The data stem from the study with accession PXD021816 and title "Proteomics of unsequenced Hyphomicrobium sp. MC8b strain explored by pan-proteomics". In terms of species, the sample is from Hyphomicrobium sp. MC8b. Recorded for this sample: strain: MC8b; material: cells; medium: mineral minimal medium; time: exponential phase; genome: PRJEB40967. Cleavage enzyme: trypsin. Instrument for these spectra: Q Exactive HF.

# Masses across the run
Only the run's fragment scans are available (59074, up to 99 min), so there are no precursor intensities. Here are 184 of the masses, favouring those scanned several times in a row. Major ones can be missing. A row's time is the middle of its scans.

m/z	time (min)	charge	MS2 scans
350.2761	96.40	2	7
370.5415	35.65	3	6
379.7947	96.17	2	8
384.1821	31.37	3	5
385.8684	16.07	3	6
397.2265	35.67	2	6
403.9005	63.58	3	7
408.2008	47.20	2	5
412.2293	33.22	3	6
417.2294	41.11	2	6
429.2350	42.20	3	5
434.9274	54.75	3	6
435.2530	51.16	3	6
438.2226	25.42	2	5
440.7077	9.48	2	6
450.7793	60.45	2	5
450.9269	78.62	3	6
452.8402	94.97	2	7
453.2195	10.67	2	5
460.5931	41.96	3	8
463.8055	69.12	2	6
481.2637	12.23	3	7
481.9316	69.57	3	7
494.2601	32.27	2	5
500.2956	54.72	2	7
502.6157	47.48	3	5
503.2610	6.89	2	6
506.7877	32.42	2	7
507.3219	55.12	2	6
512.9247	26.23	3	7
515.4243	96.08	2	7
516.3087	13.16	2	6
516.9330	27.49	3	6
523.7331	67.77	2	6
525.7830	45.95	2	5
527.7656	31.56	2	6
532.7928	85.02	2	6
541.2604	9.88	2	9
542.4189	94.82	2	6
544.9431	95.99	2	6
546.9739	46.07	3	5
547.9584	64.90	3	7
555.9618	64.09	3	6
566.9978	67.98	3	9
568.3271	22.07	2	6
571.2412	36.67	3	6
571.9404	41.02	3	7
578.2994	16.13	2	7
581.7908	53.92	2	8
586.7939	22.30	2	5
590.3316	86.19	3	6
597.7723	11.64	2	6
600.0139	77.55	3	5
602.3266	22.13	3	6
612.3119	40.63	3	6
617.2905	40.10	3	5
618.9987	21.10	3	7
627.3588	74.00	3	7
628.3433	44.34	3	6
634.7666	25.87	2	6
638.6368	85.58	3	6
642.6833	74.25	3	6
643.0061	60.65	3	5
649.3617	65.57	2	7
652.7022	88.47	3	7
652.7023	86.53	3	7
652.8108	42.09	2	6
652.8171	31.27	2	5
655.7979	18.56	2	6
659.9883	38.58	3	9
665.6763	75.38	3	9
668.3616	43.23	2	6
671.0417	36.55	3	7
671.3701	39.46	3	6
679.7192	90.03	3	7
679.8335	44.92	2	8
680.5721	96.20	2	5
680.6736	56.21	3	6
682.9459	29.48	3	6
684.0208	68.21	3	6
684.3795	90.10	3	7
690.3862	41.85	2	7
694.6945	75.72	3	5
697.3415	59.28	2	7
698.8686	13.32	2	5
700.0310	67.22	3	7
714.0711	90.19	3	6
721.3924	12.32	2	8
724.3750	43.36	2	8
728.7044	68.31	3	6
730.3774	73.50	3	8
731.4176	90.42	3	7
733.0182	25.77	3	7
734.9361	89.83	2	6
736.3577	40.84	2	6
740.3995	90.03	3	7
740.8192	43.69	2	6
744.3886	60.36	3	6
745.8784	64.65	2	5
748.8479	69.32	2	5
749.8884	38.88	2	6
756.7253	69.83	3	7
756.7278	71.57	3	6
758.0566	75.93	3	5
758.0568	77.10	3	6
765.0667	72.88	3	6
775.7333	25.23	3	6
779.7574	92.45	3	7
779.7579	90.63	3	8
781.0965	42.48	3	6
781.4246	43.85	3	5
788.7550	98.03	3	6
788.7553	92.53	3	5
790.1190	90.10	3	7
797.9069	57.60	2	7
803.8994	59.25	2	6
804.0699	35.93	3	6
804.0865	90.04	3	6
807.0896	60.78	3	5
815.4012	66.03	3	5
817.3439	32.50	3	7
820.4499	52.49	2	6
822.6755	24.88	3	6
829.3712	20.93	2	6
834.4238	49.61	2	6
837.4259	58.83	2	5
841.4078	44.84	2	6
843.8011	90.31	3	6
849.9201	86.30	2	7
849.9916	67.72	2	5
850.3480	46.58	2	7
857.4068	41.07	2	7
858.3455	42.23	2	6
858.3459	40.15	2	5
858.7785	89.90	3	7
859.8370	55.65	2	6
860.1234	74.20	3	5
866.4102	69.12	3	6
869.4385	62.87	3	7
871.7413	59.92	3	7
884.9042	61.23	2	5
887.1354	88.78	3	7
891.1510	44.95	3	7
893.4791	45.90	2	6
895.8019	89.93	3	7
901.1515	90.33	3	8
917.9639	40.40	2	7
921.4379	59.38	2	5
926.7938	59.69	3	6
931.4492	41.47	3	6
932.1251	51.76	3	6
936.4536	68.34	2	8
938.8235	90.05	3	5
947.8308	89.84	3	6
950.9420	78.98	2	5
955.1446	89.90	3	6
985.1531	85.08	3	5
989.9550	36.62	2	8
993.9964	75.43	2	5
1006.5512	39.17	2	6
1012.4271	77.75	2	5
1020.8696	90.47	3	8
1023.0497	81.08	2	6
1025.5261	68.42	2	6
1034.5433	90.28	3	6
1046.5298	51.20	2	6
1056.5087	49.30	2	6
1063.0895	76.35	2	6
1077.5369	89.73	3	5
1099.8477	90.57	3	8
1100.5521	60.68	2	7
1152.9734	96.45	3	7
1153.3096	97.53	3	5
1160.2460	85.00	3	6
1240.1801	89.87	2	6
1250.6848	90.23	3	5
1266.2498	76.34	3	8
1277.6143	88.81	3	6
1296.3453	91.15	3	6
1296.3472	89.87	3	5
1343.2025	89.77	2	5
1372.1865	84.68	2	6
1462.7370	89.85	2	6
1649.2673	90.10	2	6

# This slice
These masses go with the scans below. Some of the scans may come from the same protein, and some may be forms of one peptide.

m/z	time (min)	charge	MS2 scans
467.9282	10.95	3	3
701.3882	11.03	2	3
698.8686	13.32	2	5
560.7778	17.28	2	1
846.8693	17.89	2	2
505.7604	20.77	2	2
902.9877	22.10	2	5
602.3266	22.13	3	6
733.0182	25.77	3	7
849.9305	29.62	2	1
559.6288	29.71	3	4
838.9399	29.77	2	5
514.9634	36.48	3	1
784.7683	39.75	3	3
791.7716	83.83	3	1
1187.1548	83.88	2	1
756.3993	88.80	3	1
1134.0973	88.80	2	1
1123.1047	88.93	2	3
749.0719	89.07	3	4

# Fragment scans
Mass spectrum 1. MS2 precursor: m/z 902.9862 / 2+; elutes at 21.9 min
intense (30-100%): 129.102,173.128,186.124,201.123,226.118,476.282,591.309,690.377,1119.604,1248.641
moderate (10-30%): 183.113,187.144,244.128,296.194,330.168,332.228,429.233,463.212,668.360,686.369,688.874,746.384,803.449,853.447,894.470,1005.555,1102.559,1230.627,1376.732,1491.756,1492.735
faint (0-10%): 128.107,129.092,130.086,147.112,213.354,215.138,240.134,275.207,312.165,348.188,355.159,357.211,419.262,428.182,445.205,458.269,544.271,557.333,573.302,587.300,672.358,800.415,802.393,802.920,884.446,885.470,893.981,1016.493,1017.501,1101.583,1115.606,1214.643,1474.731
Possible peptides:
1. VTIDKENTTIVDGSGKK 0.99
Peak identities: 129.102 [y1-H2O], 130.086 [y1-NH3], 147.112 [y1], 173.128 [a2], 183.113 [b2-H2O], 186.124 [internal-GK], 187.144 [internal-TI-CO], 201.123 [b2], 215.138 [internal-TI], 244.128 [internal-DK], 275.207 [y2], 296.194 [b3-H2O], 330.168 [internal-TID], 332.228 [y3], 357.211 [internal-IDK], 419.262 [y4], 429.233 [b4], 458.269 [y5-H2O], 476.282 [y5], 557.333 [b5], 573.302 [y6-H2O], 591.309 [y6], 668.360 [b6-H2O], 672.358 [y7-H2O], 686.369 [b6], 688.874 [y13++], 690.377 [y7], 746.384 [y14++], 800.415 [b7], 802.920 [y15++], 803.449 [y8], 853.447 [y16++], 884.446 [b8-NH3], 893.981 [prec-H2O++], 894.470 [prec-NH3++], 1005.555 [y10], 1101.583 [y11-H2O], 1102.559 [y11-NH3], 1115.606 [b10], 1119.604 [y11], 1230.627 [y12-H2O], 1248.641 [y12], 1376.732 [y13], 1474.731 [y14-NH3], 1491.756 [y14]

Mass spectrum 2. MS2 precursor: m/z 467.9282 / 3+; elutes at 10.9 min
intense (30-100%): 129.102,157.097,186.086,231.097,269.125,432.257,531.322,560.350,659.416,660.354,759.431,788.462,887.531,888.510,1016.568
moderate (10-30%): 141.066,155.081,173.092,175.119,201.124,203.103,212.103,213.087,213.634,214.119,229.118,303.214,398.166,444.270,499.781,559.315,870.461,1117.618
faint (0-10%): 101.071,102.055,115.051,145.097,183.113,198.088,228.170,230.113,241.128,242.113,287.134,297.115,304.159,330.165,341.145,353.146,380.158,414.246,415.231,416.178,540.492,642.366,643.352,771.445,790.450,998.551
Possible peptides:
1. VGGATEVEVKERK 0.99
Peak identities: 102.055 [imm E], 115.051 [internal-GG], 129.102 [a2], 145.097 [internal-AT-CO], 155.081 [internal-AT-H2O], 157.097 [b2], 173.092 [internal-AT], 186.086 [internal-GGA], 201.124 [internal-EV-CO], 203.103 [internal-TE-CO], 212.103 [internal-GAT-H2O], 213.087 [internal-TE-H2O], 214.119 [b3], 228.170 [internal-VK], 229.118 [internal-EV], 230.113 [internal-GAT], 231.097 [internal-TE], 287.134 [internal-GGAT], 303.214 [y2], 330.165 [internal-TEV], 414.246 [y3-H2O], 415.231 [y3-NH3], 432.257 [y3], 444.270 [y7++], 499.781 [y8-H2O++], 559.315 [y9++], 560.350 [y4], 659.416 [y5], 771.445 [y6-NH3], 788.462 [y6], 887.531 [y7], 998.551 [y8-H2O], 1016.568 [y8], 1117.618 [y9]

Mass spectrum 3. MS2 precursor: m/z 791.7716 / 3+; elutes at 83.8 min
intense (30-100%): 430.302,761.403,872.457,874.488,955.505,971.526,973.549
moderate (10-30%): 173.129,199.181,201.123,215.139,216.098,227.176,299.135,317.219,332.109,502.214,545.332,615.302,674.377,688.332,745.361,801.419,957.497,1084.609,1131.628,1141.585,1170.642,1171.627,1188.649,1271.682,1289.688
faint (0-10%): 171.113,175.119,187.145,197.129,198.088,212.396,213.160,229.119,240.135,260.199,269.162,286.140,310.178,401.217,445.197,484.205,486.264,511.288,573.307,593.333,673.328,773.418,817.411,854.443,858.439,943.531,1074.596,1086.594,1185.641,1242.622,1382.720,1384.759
Possible peptides:
1. KAMLEDIAVLTGGTVISEDLGIK 0.99
Peak identities: 171.113 [internal-AV], 173.129 [internal-TV-CO], 187.145 [internal-LT-CO], 197.129 [internal-LT-H2O], 198.088 [internal-TGG-H2O], 201.123 [internal-TV], 213.160 [internal-VL], 215.139 [internal-LT], 216.098 [internal-TGG], 229.119 [internal-DI], 260.199 [y2], 286.140 [internal-DLG], 317.219 [y3], 332.109 [internal-SED], 401.217 [b7++], 430.302 [y4], 445.197 [internal-ISED], 486.264 [b9++], 545.332 [y5], 573.307 [b5], 593.333 [b11++], 674.377 [y6], 688.332 [b6], 761.403 [y7], 801.419 [b7], 854.443 [b8-H2O], 872.457 [b8], 874.488 [y8], 943.531 [a9], 971.526 [b9], 973.549 [y9], 1074.596 [y10], 1084.609 [b10], 1131.628 [y11], 1170.642 [y12-H2O], 1171.627 [y12-NH3], 1185.641 [b11], 1188.649 [y12], 1271.682 [y13-H2O], 1289.688 [y13], 1382.720 [b14-H2O], 1384.759 [y14-H2O]

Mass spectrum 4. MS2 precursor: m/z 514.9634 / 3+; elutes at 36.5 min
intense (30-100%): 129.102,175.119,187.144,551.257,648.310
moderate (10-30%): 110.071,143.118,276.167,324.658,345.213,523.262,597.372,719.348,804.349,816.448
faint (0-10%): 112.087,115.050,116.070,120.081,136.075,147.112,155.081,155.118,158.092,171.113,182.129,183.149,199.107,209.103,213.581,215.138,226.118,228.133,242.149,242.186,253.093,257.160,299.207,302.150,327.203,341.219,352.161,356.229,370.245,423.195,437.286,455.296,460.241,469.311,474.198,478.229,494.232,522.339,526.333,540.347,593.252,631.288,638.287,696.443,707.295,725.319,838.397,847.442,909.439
Possible peptides:
1. GGLKVAAVKAPGFGDR 0.99
Peak identities: 112.087 [imm R-NH3], 115.050 [b2], 120.081 [imm F], 158.092 [y1-NH3], 175.119 [y1], 226.118 [internal-APG], 228.133 [b3], 242.149 [internal-VAA], 299.207 [internal-GLK], 302.150 [internal-PGF], 324.658 [y6++], 341.219 [internal-VAAV], 356.229 [b4], 370.245 [internal-KVAA], 437.286 [b5-H2O], 455.296 [b5], 474.198 [internal-PGFGD], 494.232 [y4], 526.333 [b6], 551.257 [y5], 597.372 [b7], 631.288 [y6-NH3], 648.310 [y6], 696.443 [b8], 719.348 [y7], 847.442 [y8]

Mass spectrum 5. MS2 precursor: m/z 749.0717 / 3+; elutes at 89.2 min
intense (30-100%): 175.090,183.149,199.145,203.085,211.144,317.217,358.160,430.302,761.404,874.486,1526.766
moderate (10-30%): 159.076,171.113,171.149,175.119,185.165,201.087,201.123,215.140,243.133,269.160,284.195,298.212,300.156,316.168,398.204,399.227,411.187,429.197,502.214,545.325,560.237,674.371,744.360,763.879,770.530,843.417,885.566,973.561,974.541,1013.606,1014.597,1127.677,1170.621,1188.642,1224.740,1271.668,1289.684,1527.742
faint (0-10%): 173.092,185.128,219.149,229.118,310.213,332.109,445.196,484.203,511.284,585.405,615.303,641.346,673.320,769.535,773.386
Compared with scan 3, this peptide measures about 128.10 Da lighter. The peaks in common include that scan's y4, y5, y6, y7, y8, y9, y12 and y13. Moved by the same mass: scan 3's b6 to 560.237 (b5 here), b7 to 673.320 (b6 here), b8 to 744.360 (b7 here), b9 to 843.417 (b8 here).
Possible peptides:
1. AMLEDIAVLTGGTVISEDLGIK 0.99
Peak identities: 159.076 [internal-TG], 171.113 [internal-AV], 175.090 [a2], 185.128 [internal-IA], 201.123 [internal-TV], 203.085 [b2], 215.140 [internal-LT], 229.118 [internal-DI], 243.133 [internal-LE], 284.195 [internal-IAV], 300.156 [internal-DIA], 316.168 [b3], 317.217 [y3], 332.109 [internal-SED], 358.160 [internal-LED], 429.197 [internal-EDIA], 430.302 [y4], 545.325 [y5], 560.237 [b5], 673.320 [b6], 674.371 [y6], 744.360 [b7], 761.404 [y7], 843.417 [b8], 874.486 [y8], 973.561 [y9], 1170.621 [y12-H2O], 1188.642 [y12], 1271.668 [y13-H2O], 1289.684 [y13]

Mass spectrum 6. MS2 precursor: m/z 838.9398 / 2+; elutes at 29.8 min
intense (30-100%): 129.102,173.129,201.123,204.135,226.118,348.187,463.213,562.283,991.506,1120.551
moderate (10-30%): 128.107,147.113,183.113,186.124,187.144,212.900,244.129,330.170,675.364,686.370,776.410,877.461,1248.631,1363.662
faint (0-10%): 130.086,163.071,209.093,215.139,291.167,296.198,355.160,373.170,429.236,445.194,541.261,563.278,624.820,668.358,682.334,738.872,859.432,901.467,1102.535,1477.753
Compared with scan 1, this peptide measures about 128.09 Da lighter. The peaks in common include that scan's b2, b4, b6 and y1. Shifted by that mass: scan 1's y3 to 204.135 (y2 here), y4 to 291.167 (y3 here), y5 to 348.187 (y4 here), y6 to 463.213 (y5 here), y7 to 562.283 (y6 here).
Possible peptides:
1. VTIDKENTTIVDGSGK 0.99
Peak identities: 129.102 [y1-H2O], 130.086 [y1-NH3], 147.113 [y1], 173.129 [a2], 183.113 [b2-H2O], 186.124 [y2-H2O], 187.144 [internal-TI-CO], 201.123 [b2], 204.135 [y2], 215.139 [internal-TI], 244.129 [internal-DK], 291.167 [y3], 296.198 [b3-H2O], 348.187 [y4], 355.160 [internal-DKE-H2O], 373.170 [internal-DKE], 429.236 [b4], 463.213 [y5], 562.283 [y6], 624.820 [y12++], 668.358 [b6-H2O], 675.364 [y7], 682.334 [y13++], 686.370 [b6], 738.872 [y14++], 776.410 [y8], 877.461 [y9], 901.467 [b8], 991.506 [y10], 1102.535 [y11-H2O], 1120.551 [y11], 1248.631 [y12], 1363.662 [y13]

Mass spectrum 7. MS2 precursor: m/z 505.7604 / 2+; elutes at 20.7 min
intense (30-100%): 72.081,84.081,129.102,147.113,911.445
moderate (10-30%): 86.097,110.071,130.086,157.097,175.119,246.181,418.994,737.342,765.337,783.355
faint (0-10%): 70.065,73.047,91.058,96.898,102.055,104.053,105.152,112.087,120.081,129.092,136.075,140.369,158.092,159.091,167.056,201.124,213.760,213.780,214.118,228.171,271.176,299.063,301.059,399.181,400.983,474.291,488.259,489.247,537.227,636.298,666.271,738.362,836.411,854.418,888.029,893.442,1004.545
Possible peptides:
1. VGGATEVEVK and a sodium ion in place of a proton (+21.982 Da), position not fixed by the fragments 0.90
Peak identities: 72.081 [imm V], 84.081 [imm K-NH3], 102.055 [imm E], 129.102 [a2], 130.086 [y1-NH3], 147.113 [y1], 157.097 [b2], 214.118 [b3], 228.171 [y2-H2O], 246.181 [y2], 474.291 [y4], 537.227 [b6], 636.298 [b7], 737.342 [a8], 765.337 [b8], 836.411 [y8-H2O], 854.418 [y8], 911.445 [y9]

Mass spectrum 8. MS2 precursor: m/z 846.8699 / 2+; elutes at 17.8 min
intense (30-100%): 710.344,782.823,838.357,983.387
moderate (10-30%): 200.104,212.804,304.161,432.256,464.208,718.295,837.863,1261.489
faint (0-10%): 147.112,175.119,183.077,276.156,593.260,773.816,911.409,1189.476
Possible peptides:
1. AQIEETSSDYDREK and a sodium ion in place of a proton (+21.982 Da), position not fixed by the fragments 0.90
Peak identities: 147.112 [y1], 183.077 [b2-NH3], 200.104 [b2], 276.156 [y2], 432.256 [y3], 464.208 [b4], 593.260 [b5], 710.344 [y5], 773.816 [b13++], 837.863 [prec-H2O++], 838.357 [prec-NH3++], 983.387 [b9], 1261.489 [b11]

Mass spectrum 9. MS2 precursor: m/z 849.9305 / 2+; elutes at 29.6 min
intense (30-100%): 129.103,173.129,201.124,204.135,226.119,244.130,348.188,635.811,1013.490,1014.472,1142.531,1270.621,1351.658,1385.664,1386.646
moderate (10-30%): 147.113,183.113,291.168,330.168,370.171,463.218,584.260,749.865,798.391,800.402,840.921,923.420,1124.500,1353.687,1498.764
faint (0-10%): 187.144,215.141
Compared with scan 6, the neutral mass is about 21.98 Da heavier. The peaks in common include scan 6's b2, y1, y2, y3 and y4. Shifted by that mass: that scan's y6 to 584.260, y8 to 798.391, y10 to 1013.490, y11 to 1142.531, y12 to 1270.621.
Possible peptides:
1. VTIDKENTTIVDGSGK, carrying a sodium ion in place of a proton (+21.982 Da) at an undetermined site 0.90
Peak identities: 129.103 [y1-H2O], 147.113 [y1], 173.129 [a2], 183.113 [b2-H2O], 187.144 [internal-TI-CO], 201.124 [b2], 204.135 [y2], 215.141 [internal-TI], 244.130 [internal-DK], 291.168 [y3], 330.168 [internal-TID], 348.188 [y4], 584.260 [y6], 635.811 [y12++], 749.865 [y14++], 798.391 [y8], 800.402 [b7], 840.921 [prec-H2O++], 1013.490 [y10], 1124.500 [y11-H2O], 1142.531 [y11], 1270.621 [y12], 1351.658 [b12], 1385.664 [y13], 1498.764 [y14]

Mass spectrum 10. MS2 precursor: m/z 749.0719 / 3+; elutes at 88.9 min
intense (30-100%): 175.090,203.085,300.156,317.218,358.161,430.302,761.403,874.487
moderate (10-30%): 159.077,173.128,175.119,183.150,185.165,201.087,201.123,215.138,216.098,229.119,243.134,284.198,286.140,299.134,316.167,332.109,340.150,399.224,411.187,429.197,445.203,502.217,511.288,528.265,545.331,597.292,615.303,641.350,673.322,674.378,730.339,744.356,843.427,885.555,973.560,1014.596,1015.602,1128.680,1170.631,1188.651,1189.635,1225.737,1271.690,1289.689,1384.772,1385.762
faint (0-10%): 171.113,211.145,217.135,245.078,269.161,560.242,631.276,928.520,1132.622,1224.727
Same precursor as scan 5 and at about the same time. Recurring here: that scan's y4, y5, y6, y7, y8, y9, y12 and y13.
Possible peptides:
1. AMLEDIAVLTGGTVISEDLGIK 0.99
Peak identities: 159.077 [internal-TG], 171.113 [internal-AV], 173.128 [internal-TV-CO], 175.090 [a2], 201.123 [internal-TV], 203.085 [b2], 215.138 [internal-LT], 216.098 [internal-TGG], 229.119 [internal-DI], 243.134 [internal-LE], 245.078 [internal-ED], 284.198 [internal-IAV], 286.140 [internal-DLG], 300.156 [internal-DIA], 316.167 [b3], 317.218 [y3], 332.109 [internal-SED], 340.150 [internal-LED-H2O], 358.161 [internal-LED], 399.224 [internal-DIAV], 429.197 [internal-EDIA], 430.302 [y4], 545.331 [y5], 560.242 [b5], 673.322 [b6], 674.378 [y6], 744.356 [b7], 761.403 [y7], 843.427 [b8], 874.487 [y8], 973.560 [y9], 1170.631 [y12-H2O], 1188.651 [y12], 1271.690 [y13-H2O], 1289.689 [y13], 1384.772 [y14-H2O], 1385.762 [y14-NH3]

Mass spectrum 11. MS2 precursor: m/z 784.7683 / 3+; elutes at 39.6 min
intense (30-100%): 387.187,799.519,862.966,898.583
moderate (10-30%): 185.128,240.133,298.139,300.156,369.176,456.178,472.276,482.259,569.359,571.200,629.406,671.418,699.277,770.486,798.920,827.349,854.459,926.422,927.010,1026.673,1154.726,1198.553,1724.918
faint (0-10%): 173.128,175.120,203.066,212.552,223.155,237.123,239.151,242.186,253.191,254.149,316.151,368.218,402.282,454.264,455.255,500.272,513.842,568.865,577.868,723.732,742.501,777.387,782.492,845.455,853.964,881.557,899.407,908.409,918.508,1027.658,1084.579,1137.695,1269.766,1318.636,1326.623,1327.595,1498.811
Possible peptides:
1. ALDSLKPENDDQKVGINIVRK 0.98
Peak identities: 185.128 [b2], 203.066 [internal-DS], 242.186 [internal-LK], 298.139 [internal-LDS-H2O], 300.156 [b3], 316.151 [internal-LDS], 369.176 [b4-H2O], 387.187 [b4], 402.282 [y3], 472.276 [a5], 482.259 [b5-H2O], 500.272 [b5], 513.842 [y9++], 569.359 [y10-NH3++], 571.200 [internal-PENDD], 577.868 [y10++], 629.406 [y5], 742.501 [y6], 777.387 [b14++], 782.492 [y7-NH3], 799.519 [y7], 853.964 [y15-H2O++], 854.459 [b8], 862.966 [y15++], 881.557 [y8-NH3], 898.583 [y8], 918.508 [y16-NH3++], 927.010 [y16++], 1026.673 [y9], 1084.579 [y19++], 1137.695 [y10-NH3], 1154.726 [y10], 1198.553 [b11], 1269.766 [y11], 1326.623 [b12], 1498.811 [y13], 1724.918 [y15]

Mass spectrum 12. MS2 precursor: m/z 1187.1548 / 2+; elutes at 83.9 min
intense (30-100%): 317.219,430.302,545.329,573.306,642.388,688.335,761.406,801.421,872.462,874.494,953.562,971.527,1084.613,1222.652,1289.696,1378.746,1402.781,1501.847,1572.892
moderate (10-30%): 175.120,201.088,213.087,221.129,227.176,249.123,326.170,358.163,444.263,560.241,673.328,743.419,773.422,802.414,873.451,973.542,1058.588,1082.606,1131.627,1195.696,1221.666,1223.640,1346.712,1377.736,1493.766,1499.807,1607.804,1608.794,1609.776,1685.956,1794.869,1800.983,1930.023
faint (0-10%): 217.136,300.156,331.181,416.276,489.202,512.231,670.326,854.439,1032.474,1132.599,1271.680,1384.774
The same neutral mass as scan 3, in a different charge state and at about the same time. Shared peaks include scan 3's y3, y4, y5, y7, y8, y9, y11 and y13.
Possible peptides:
1. KAMLEDIAVLTGGTVISEDLGIK 0.99
Peak identities: 300.156 [internal-DIA], 317.219 [y3], 331.181 [b3], 358.163 [internal-LED], 430.302 [y4], 444.263 [b4], 489.202 [internal-MLED], 545.329 [y5], 573.306 [b5], 670.326 [b6-H2O], 688.335 [b6], 761.406 [y7], 773.422 [a7], 801.421 [b7], 854.439 [b8-H2O], 872.462 [b8], 874.494 [y8], 971.527 [b9], 973.542 [y9], 1084.613 [b10], 1131.627 [y11], 1271.680 [y13-H2O], 1289.696 [y13], 1384.774 [y14-H2O], 1402.781 [y14], 1499.807 [b15], 1501.847 [y15], 1572.892 [y16], 1685.956 [y17], 1800.983 [y18], 1930.023 [y19]

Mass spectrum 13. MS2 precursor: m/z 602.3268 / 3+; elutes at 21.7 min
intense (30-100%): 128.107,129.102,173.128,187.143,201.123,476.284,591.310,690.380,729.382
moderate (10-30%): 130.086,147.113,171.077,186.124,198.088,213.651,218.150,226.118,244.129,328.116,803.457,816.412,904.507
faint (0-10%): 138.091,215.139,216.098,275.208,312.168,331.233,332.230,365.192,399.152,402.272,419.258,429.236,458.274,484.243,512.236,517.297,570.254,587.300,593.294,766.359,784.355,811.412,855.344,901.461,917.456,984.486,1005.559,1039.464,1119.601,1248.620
The same neutral mass as scan 1, at another charge and at about the same time. Shared peaks include that scan's y3, y4, y5, y6, y7, y8, y10 and y11.
Possible peptides:
1. VTIDKENTTIVDGSGKK 0.99
Peak identities: 129.102 [y1-H2O], 130.086 [y1-NH3], 147.113 [y1], 173.128 [a2], 186.124 [internal-GK], 187.143 [internal-TI-CO], 198.088 [internal-NT-H2O], 201.123 [b2], 215.139 [internal-TI], 216.098 [internal-NT], 244.129 [internal-DK], 275.208 [y2], 332.230 [y3], 419.258 [y4], 429.236 [b4], 458.274 [y5-H2O], 476.284 [y5], 591.310 [y6], 690.380 [y7], 803.457 [y8], 901.461 [b8], 904.507 [y9], 984.486 [b9-H2O], 1005.559 [y10], 1119.601 [y11]

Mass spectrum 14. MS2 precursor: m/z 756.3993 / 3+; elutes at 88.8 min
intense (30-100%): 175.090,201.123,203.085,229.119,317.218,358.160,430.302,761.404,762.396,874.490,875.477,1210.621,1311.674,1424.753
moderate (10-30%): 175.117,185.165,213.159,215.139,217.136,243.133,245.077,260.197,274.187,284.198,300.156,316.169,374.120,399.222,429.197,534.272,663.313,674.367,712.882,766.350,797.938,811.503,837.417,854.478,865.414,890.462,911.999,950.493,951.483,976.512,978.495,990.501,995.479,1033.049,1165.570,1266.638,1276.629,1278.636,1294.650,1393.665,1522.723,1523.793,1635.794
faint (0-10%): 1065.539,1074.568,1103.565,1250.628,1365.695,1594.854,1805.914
Possible peptides: unknown

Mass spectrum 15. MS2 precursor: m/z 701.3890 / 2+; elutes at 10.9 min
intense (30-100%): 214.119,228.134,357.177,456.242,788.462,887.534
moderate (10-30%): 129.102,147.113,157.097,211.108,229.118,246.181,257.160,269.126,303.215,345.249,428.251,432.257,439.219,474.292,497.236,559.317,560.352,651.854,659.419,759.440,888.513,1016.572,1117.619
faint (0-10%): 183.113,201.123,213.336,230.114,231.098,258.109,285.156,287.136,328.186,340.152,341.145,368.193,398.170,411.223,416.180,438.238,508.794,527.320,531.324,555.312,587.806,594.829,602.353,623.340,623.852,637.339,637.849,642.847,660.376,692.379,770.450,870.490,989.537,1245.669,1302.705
The same neutral mass as scan 2, in a different charge state and at about the same time. Recurring here: that scan's y3, y4, y5, y6, y7, y8, y9 and y9++.
Possible peptides:
1. VGGATEVEVKERK 0.99
Peak identities: 129.102 [a2], 147.113 [y1], 157.097 [b2], 201.123 [internal-EV-CO], 211.108 [internal-EV-H2O], 214.119 [b3], 229.118 [internal-EV], 230.114 [internal-GAT], 231.098 [internal-TE], 257.160 [a4], 285.156 [b4], 287.136 [internal-GGAT], 303.215 [y2], 328.186 [internal-VEV], 368.193 [b5-H2O], 432.257 [y3], 497.236 [b6-H2O], 508.794 [y8++], 559.317 [y9++], 560.352 [y4], 594.829 [y10++], 623.340 [y11++], 642.847 [y12-H2O++], 651.854 [y12++], 659.419 [y5], 692.379 [prec-H2O++], 770.450 [y6-H2O], 788.462 [y6], 887.534 [y7], 1016.572 [y8], 1117.619 [y9], 1245.669 [y11], 1302.705 [y12]

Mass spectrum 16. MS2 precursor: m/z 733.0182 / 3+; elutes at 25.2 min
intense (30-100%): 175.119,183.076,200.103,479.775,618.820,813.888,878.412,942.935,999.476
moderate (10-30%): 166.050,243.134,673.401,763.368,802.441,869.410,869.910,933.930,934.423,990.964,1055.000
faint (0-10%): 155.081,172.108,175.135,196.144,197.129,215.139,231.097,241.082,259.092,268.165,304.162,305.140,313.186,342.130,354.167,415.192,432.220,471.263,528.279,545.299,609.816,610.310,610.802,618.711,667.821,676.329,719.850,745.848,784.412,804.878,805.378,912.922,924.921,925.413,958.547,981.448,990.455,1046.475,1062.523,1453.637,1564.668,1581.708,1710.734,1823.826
Possible peptides:
1. AQIEETSSDYDREKLQER 0.99
Peak identities: 172.108 [a2], 175.119 [y1], 183.076 [b2-NH3], 200.103 [b2], 215.139 [internal-IE-CO], 231.097 [internal-ET], 241.082 [internal-EE-H2O], 243.134 [internal-IE], 259.092 [internal-EE], 304.162 [y2], 313.186 [b3], 415.192 [y3-NH3], 432.220 [y3], 471.263 [y7-NH3++], 479.775 [y7++], 528.279 [y4-NH3], 545.299 [y4], 609.816 [y9-H2O++], 610.310 [y9-NH3++], 618.820 [y9++], 667.821 [y10-NH3++], 673.401 [y5], 676.329 [y10++], 719.850 [y11++], 763.368 [y12++], 802.441 [y6], 804.878 [y13-H2O++], 805.378 [y13-NH3++], 813.888 [y13++], 869.410 [y14-H2O++], 869.910 [y14-H2O++ M+1], 878.412 [y14++], 933.930 [y15-H2O++], 934.423 [y15-NH3++], 942.935 [y15++], 958.547 [y7], 990.964 [y16-NH3++], 999.476 [y16++], 1055.000 [y17-NH3++]

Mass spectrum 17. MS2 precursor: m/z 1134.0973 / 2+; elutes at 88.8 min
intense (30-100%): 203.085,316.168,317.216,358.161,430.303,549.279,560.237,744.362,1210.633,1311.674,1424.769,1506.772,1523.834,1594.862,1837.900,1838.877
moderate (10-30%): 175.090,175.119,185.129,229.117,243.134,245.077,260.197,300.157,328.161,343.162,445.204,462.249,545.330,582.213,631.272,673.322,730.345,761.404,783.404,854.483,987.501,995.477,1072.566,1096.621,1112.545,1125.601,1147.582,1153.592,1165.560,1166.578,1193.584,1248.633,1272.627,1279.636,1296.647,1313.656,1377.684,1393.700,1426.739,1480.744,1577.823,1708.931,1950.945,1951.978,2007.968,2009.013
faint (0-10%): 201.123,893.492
Possible peptides: not identified

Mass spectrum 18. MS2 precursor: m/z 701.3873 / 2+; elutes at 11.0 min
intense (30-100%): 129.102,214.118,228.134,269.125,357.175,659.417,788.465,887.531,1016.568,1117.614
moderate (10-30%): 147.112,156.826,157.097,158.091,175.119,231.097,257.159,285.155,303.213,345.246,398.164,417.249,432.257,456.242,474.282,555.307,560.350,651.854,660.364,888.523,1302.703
Same neutral mass as scan 2, at another charge and at about the same time. Shared peaks include scan 2's y2, y3, y4, y5, y6, y7, y8 and y9.
Possible peptides:
1. VGGATEVEVKERK 0.99
Peak identities: 129.102 [a2], 147.112 [y1], 157.097 [b2], 214.118 [b3], 231.097 [internal-TE], 257.159 [a4], 285.155 [b4], 303.213 [y2], 432.257 [y3], 560.350 [y4], 651.854 [y12++], 659.417 [y5], 788.465 [y6], 887.531 [y7], 1016.568 [y8], 1117.614 [y9], 1302.703 [y12]

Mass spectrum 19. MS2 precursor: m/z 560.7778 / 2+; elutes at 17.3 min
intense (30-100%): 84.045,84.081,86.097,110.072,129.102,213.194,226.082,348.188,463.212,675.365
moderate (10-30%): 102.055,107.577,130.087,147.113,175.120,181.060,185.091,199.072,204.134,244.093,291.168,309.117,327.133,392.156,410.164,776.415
Relative to scan 6, the neutral mass is about 556.32 Da lighter. Shared peaks include scan 6's y1, y2, y3, y4, y5, y7 and y8.
Possible peptides:
1. ENTTIVDGSGK 0.99
Peak identities: 84.045 [imm E-H2O], 84.081 [imm K-NH3], 86.097 [imm L/I], 102.055 [a1], 129.102 [y1-H2O], 130.087 [y1-NH3], 147.113 [y1], 204.134 [y2], 226.082 [b2-H2O], 244.093 [b2], 291.168 [y3], 327.133 [b3-H2O], 348.188 [y4], 463.212 [y5], 675.365 [y7], 776.415 [y8]

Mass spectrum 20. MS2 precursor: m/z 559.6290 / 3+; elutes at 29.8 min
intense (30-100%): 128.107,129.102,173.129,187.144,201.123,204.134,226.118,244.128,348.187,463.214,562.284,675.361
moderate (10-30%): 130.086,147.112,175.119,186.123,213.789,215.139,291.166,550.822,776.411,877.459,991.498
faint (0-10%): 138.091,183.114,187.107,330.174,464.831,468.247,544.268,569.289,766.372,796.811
Same neutral mass as scan 6, at another charge and at about the same time. The peaks in common include that scan's y3, y4, y5, y6, y7, y8, y9 and y10.
Possible peptides:
1. VTIDKENTTIVDGSGK 0.99
Peak identities: 129.102 [y1-H2O], 130.086 [y1-NH3], 147.112 [y1], 173.129 [a2], 183.114 [b2-H2O], 186.123 [y2-H2O], 187.107 [y2-NH3], 187.144 [internal-TI-CO], 201.123 [b2], 204.134 [y2], 215.139 [internal-TI], 244.128 [internal-DK], 291.166 [y3], 330.174 [y4-H2O], 348.187 [y4], 463.214 [y5], 544.268 [y6-H2O], 562.284 [y6], 675.361 [y7], 776.411 [y8], 877.459 [y9], 991.498 [y10]

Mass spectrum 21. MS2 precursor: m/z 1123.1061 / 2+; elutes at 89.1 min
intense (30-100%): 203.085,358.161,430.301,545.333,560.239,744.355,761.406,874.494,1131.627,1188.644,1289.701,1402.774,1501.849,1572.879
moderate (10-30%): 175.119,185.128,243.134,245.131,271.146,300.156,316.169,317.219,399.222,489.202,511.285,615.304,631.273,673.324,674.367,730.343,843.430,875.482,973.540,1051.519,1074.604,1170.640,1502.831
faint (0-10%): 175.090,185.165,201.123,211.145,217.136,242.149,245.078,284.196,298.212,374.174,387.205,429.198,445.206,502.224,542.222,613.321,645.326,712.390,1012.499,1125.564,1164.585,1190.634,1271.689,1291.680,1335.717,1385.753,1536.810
Same neutral mass as scan 10, at another charge and at about the same time. Recurring here: that scan's y4, y5, y6, y7, y8, y9, y12 and y13.
Possible peptides:
1. AMLEDIAVLTGGTVISEDLGIK 0.99
Peak identities: 175.090 [a2], 185.128 [internal-IA], 201.123 [internal-TV], 203.085 [b2], 217.136 [internal-ML-CO], 243.134 [internal-LE], 245.078 [internal-ED], 245.131 [internal-ML], 284.196 [internal-IAV], 300.156 [internal-DIA], 316.169 [b3], 317.219 [y3], 358.161 [internal-LED], 374.174 [internal-MLE], 399.222 [internal-DIAV], 429.198 [internal-EDIA], 430.301 [y4], 445.206 [b4], 489.202 [internal-MLED], 542.222 [b5-H2O], 545.333 [y5], 560.239 [b5], 645.326 [a6], 673.324 [b6], 674.367 [y6], 744.355 [b7], 761.406 [y7], 843.430 [b8], 874.494 [y8], 973.540 [y9], 1074.604 [y10], 1131.627 [y11], 1170.640 [y12-H2O], 1188.644 [y12], 1271.689 [y13-H2O], 1289.701 [y13], 1385.753 [y14-NH3], 1402.774 [y14], 1501.849 [y15], 1572.879 [y16]

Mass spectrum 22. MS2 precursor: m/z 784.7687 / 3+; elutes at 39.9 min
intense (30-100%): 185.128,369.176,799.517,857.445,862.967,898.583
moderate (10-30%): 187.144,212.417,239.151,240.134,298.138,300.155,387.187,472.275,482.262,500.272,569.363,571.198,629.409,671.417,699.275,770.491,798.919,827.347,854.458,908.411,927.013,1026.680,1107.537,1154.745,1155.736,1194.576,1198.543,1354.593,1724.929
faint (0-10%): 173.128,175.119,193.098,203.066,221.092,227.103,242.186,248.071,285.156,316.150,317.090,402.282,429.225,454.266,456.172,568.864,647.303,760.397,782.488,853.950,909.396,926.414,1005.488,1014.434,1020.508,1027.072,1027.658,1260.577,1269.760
The same precursor as scan 11 and at about the same time. The peaks in common include that scan's y7, y8, y9, y10, y11, y15, y15++ and y16++.
Possible peptides:
1. ALDSLKPENDDQKVGINIVRK 0.99
Peak identities: 185.128 [b2], 203.066 [internal-DS], 227.103 [internal-PE], 242.186 [internal-LK], 285.156 [internal-GIN], 298.138 [internal-LDS-H2O], 300.155 [b3], 316.150 [internal-LDS], 369.176 [b4-H2O], 387.187 [b4], 402.282 [y3], 456.172 [internal-PEND], 472.275 [a5], 482.262 [b5-H2O], 500.272 [b5], 569.363 [y10-NH3++], 571.198 [internal-PENDD], 629.409 [y5], 782.488 [y7-NH3], 799.517 [y7], 854.458 [b8], 862.967 [y15++], 898.583 [y8], 927.013 [y16++], 1026.680 [y9], 1027.072 [y18++], 1154.745 [y10], 1269.760 [y11], 1724.929 [y15]

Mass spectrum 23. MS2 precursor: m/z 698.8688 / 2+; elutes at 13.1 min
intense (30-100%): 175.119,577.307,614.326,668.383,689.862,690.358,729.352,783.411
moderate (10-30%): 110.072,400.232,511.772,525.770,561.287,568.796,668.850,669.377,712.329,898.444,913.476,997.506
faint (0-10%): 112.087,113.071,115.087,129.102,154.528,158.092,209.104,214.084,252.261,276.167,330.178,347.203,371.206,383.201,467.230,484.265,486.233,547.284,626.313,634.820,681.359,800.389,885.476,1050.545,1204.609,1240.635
Possible peptides:
1. KDRVDDALHATR 0.99
Peak identities: 110.072 [imm H], 112.087 [imm R-NH3], 158.092 [y1-NH3], 175.119 [y1], 209.104 [internal-HA], 276.167 [y2], 330.178 [y3-NH3], 347.203 [y3], 371.206 [internal-DRV], 383.201 [b3-NH3], 400.232 [b3], 484.265 [y4], 486.233 [internal-DRVD], 525.770 [b9++], 561.287 [b10++], 568.796 [y10-NH3++], 577.307 [y10++], 614.326 [b5], 626.313 [y11-NH3++], 634.820 [y11++], 668.383 [y6], 689.862 [prec-H2O++], 690.358 [prec-NH3++], 712.329 [b6-NH3], 729.352 [b6], 783.411 [y7], 800.389 [b7], 885.476 [a8], 898.444 [y8], 913.476 [b8], 997.506 [y9], 1204.609 [b11-H2O]

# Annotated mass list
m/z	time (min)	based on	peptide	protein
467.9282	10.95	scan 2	VGGATEVEVKERK	groEL
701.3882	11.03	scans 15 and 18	VGGATEVEVKERK	groEL
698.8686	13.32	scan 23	KDRVDDALHATR	groEL
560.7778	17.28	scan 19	ENTTIVDGSGK	groEL
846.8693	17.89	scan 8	AQIEETSSDYDREK with a sodium ion in place of a proton (+21.982 Da); the site is not settled	groEL
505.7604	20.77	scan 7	VGGATEVEVK, carrying a sodium ion in place of a proton (+21.982 Da) at an undetermined site	groEL
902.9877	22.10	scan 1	VTIDKENTTIVDGSGKK	groEL
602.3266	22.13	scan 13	VTIDKENTTIVDGSGKK	groEL
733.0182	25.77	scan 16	AQIEETSSDYDREKLQER	groEL
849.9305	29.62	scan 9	VTIDKENTTIVDGSGK plus a sodium ion in place of a proton (+21.982 Da), site not determined	groEL
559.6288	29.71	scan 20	VTIDKENTTIVDGSGK	groEL
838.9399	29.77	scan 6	VTIDKENTTIVDGSGK	groEL
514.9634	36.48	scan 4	GGLKVAAVKAPGFGDR	groEL
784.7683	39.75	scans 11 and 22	ALDSLKPENDDQKVGINIVRK	groEL
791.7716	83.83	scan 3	KAMLEDIAVLTGGTVISEDLGIK	groEL
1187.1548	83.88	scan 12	KAMLEDIAVLTGGTVISEDLGIK	groEL
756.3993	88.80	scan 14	unknown	-
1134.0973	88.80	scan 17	unknown	-
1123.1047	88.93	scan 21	AMLEDIAVLTGGTVISEDLGIK	groEL
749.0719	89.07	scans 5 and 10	AMLEDIAVLTGGTVISEDLGIK	groEL

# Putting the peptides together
- Scans 1, 2, 3, 4, 5, 6, 7, 8, 9, 10, 11, 12, 13, 15, 16, 18, 19, 20, 21, 22 and 23: 12 peptides of Chaperonin GroEL (groEL, A0A1I7MYD5, Hyphomicrobium facile). These scans cover residues 268-283, 285-307, 322-338, 350-367, 380-403 and 424-444 of its 548 residues.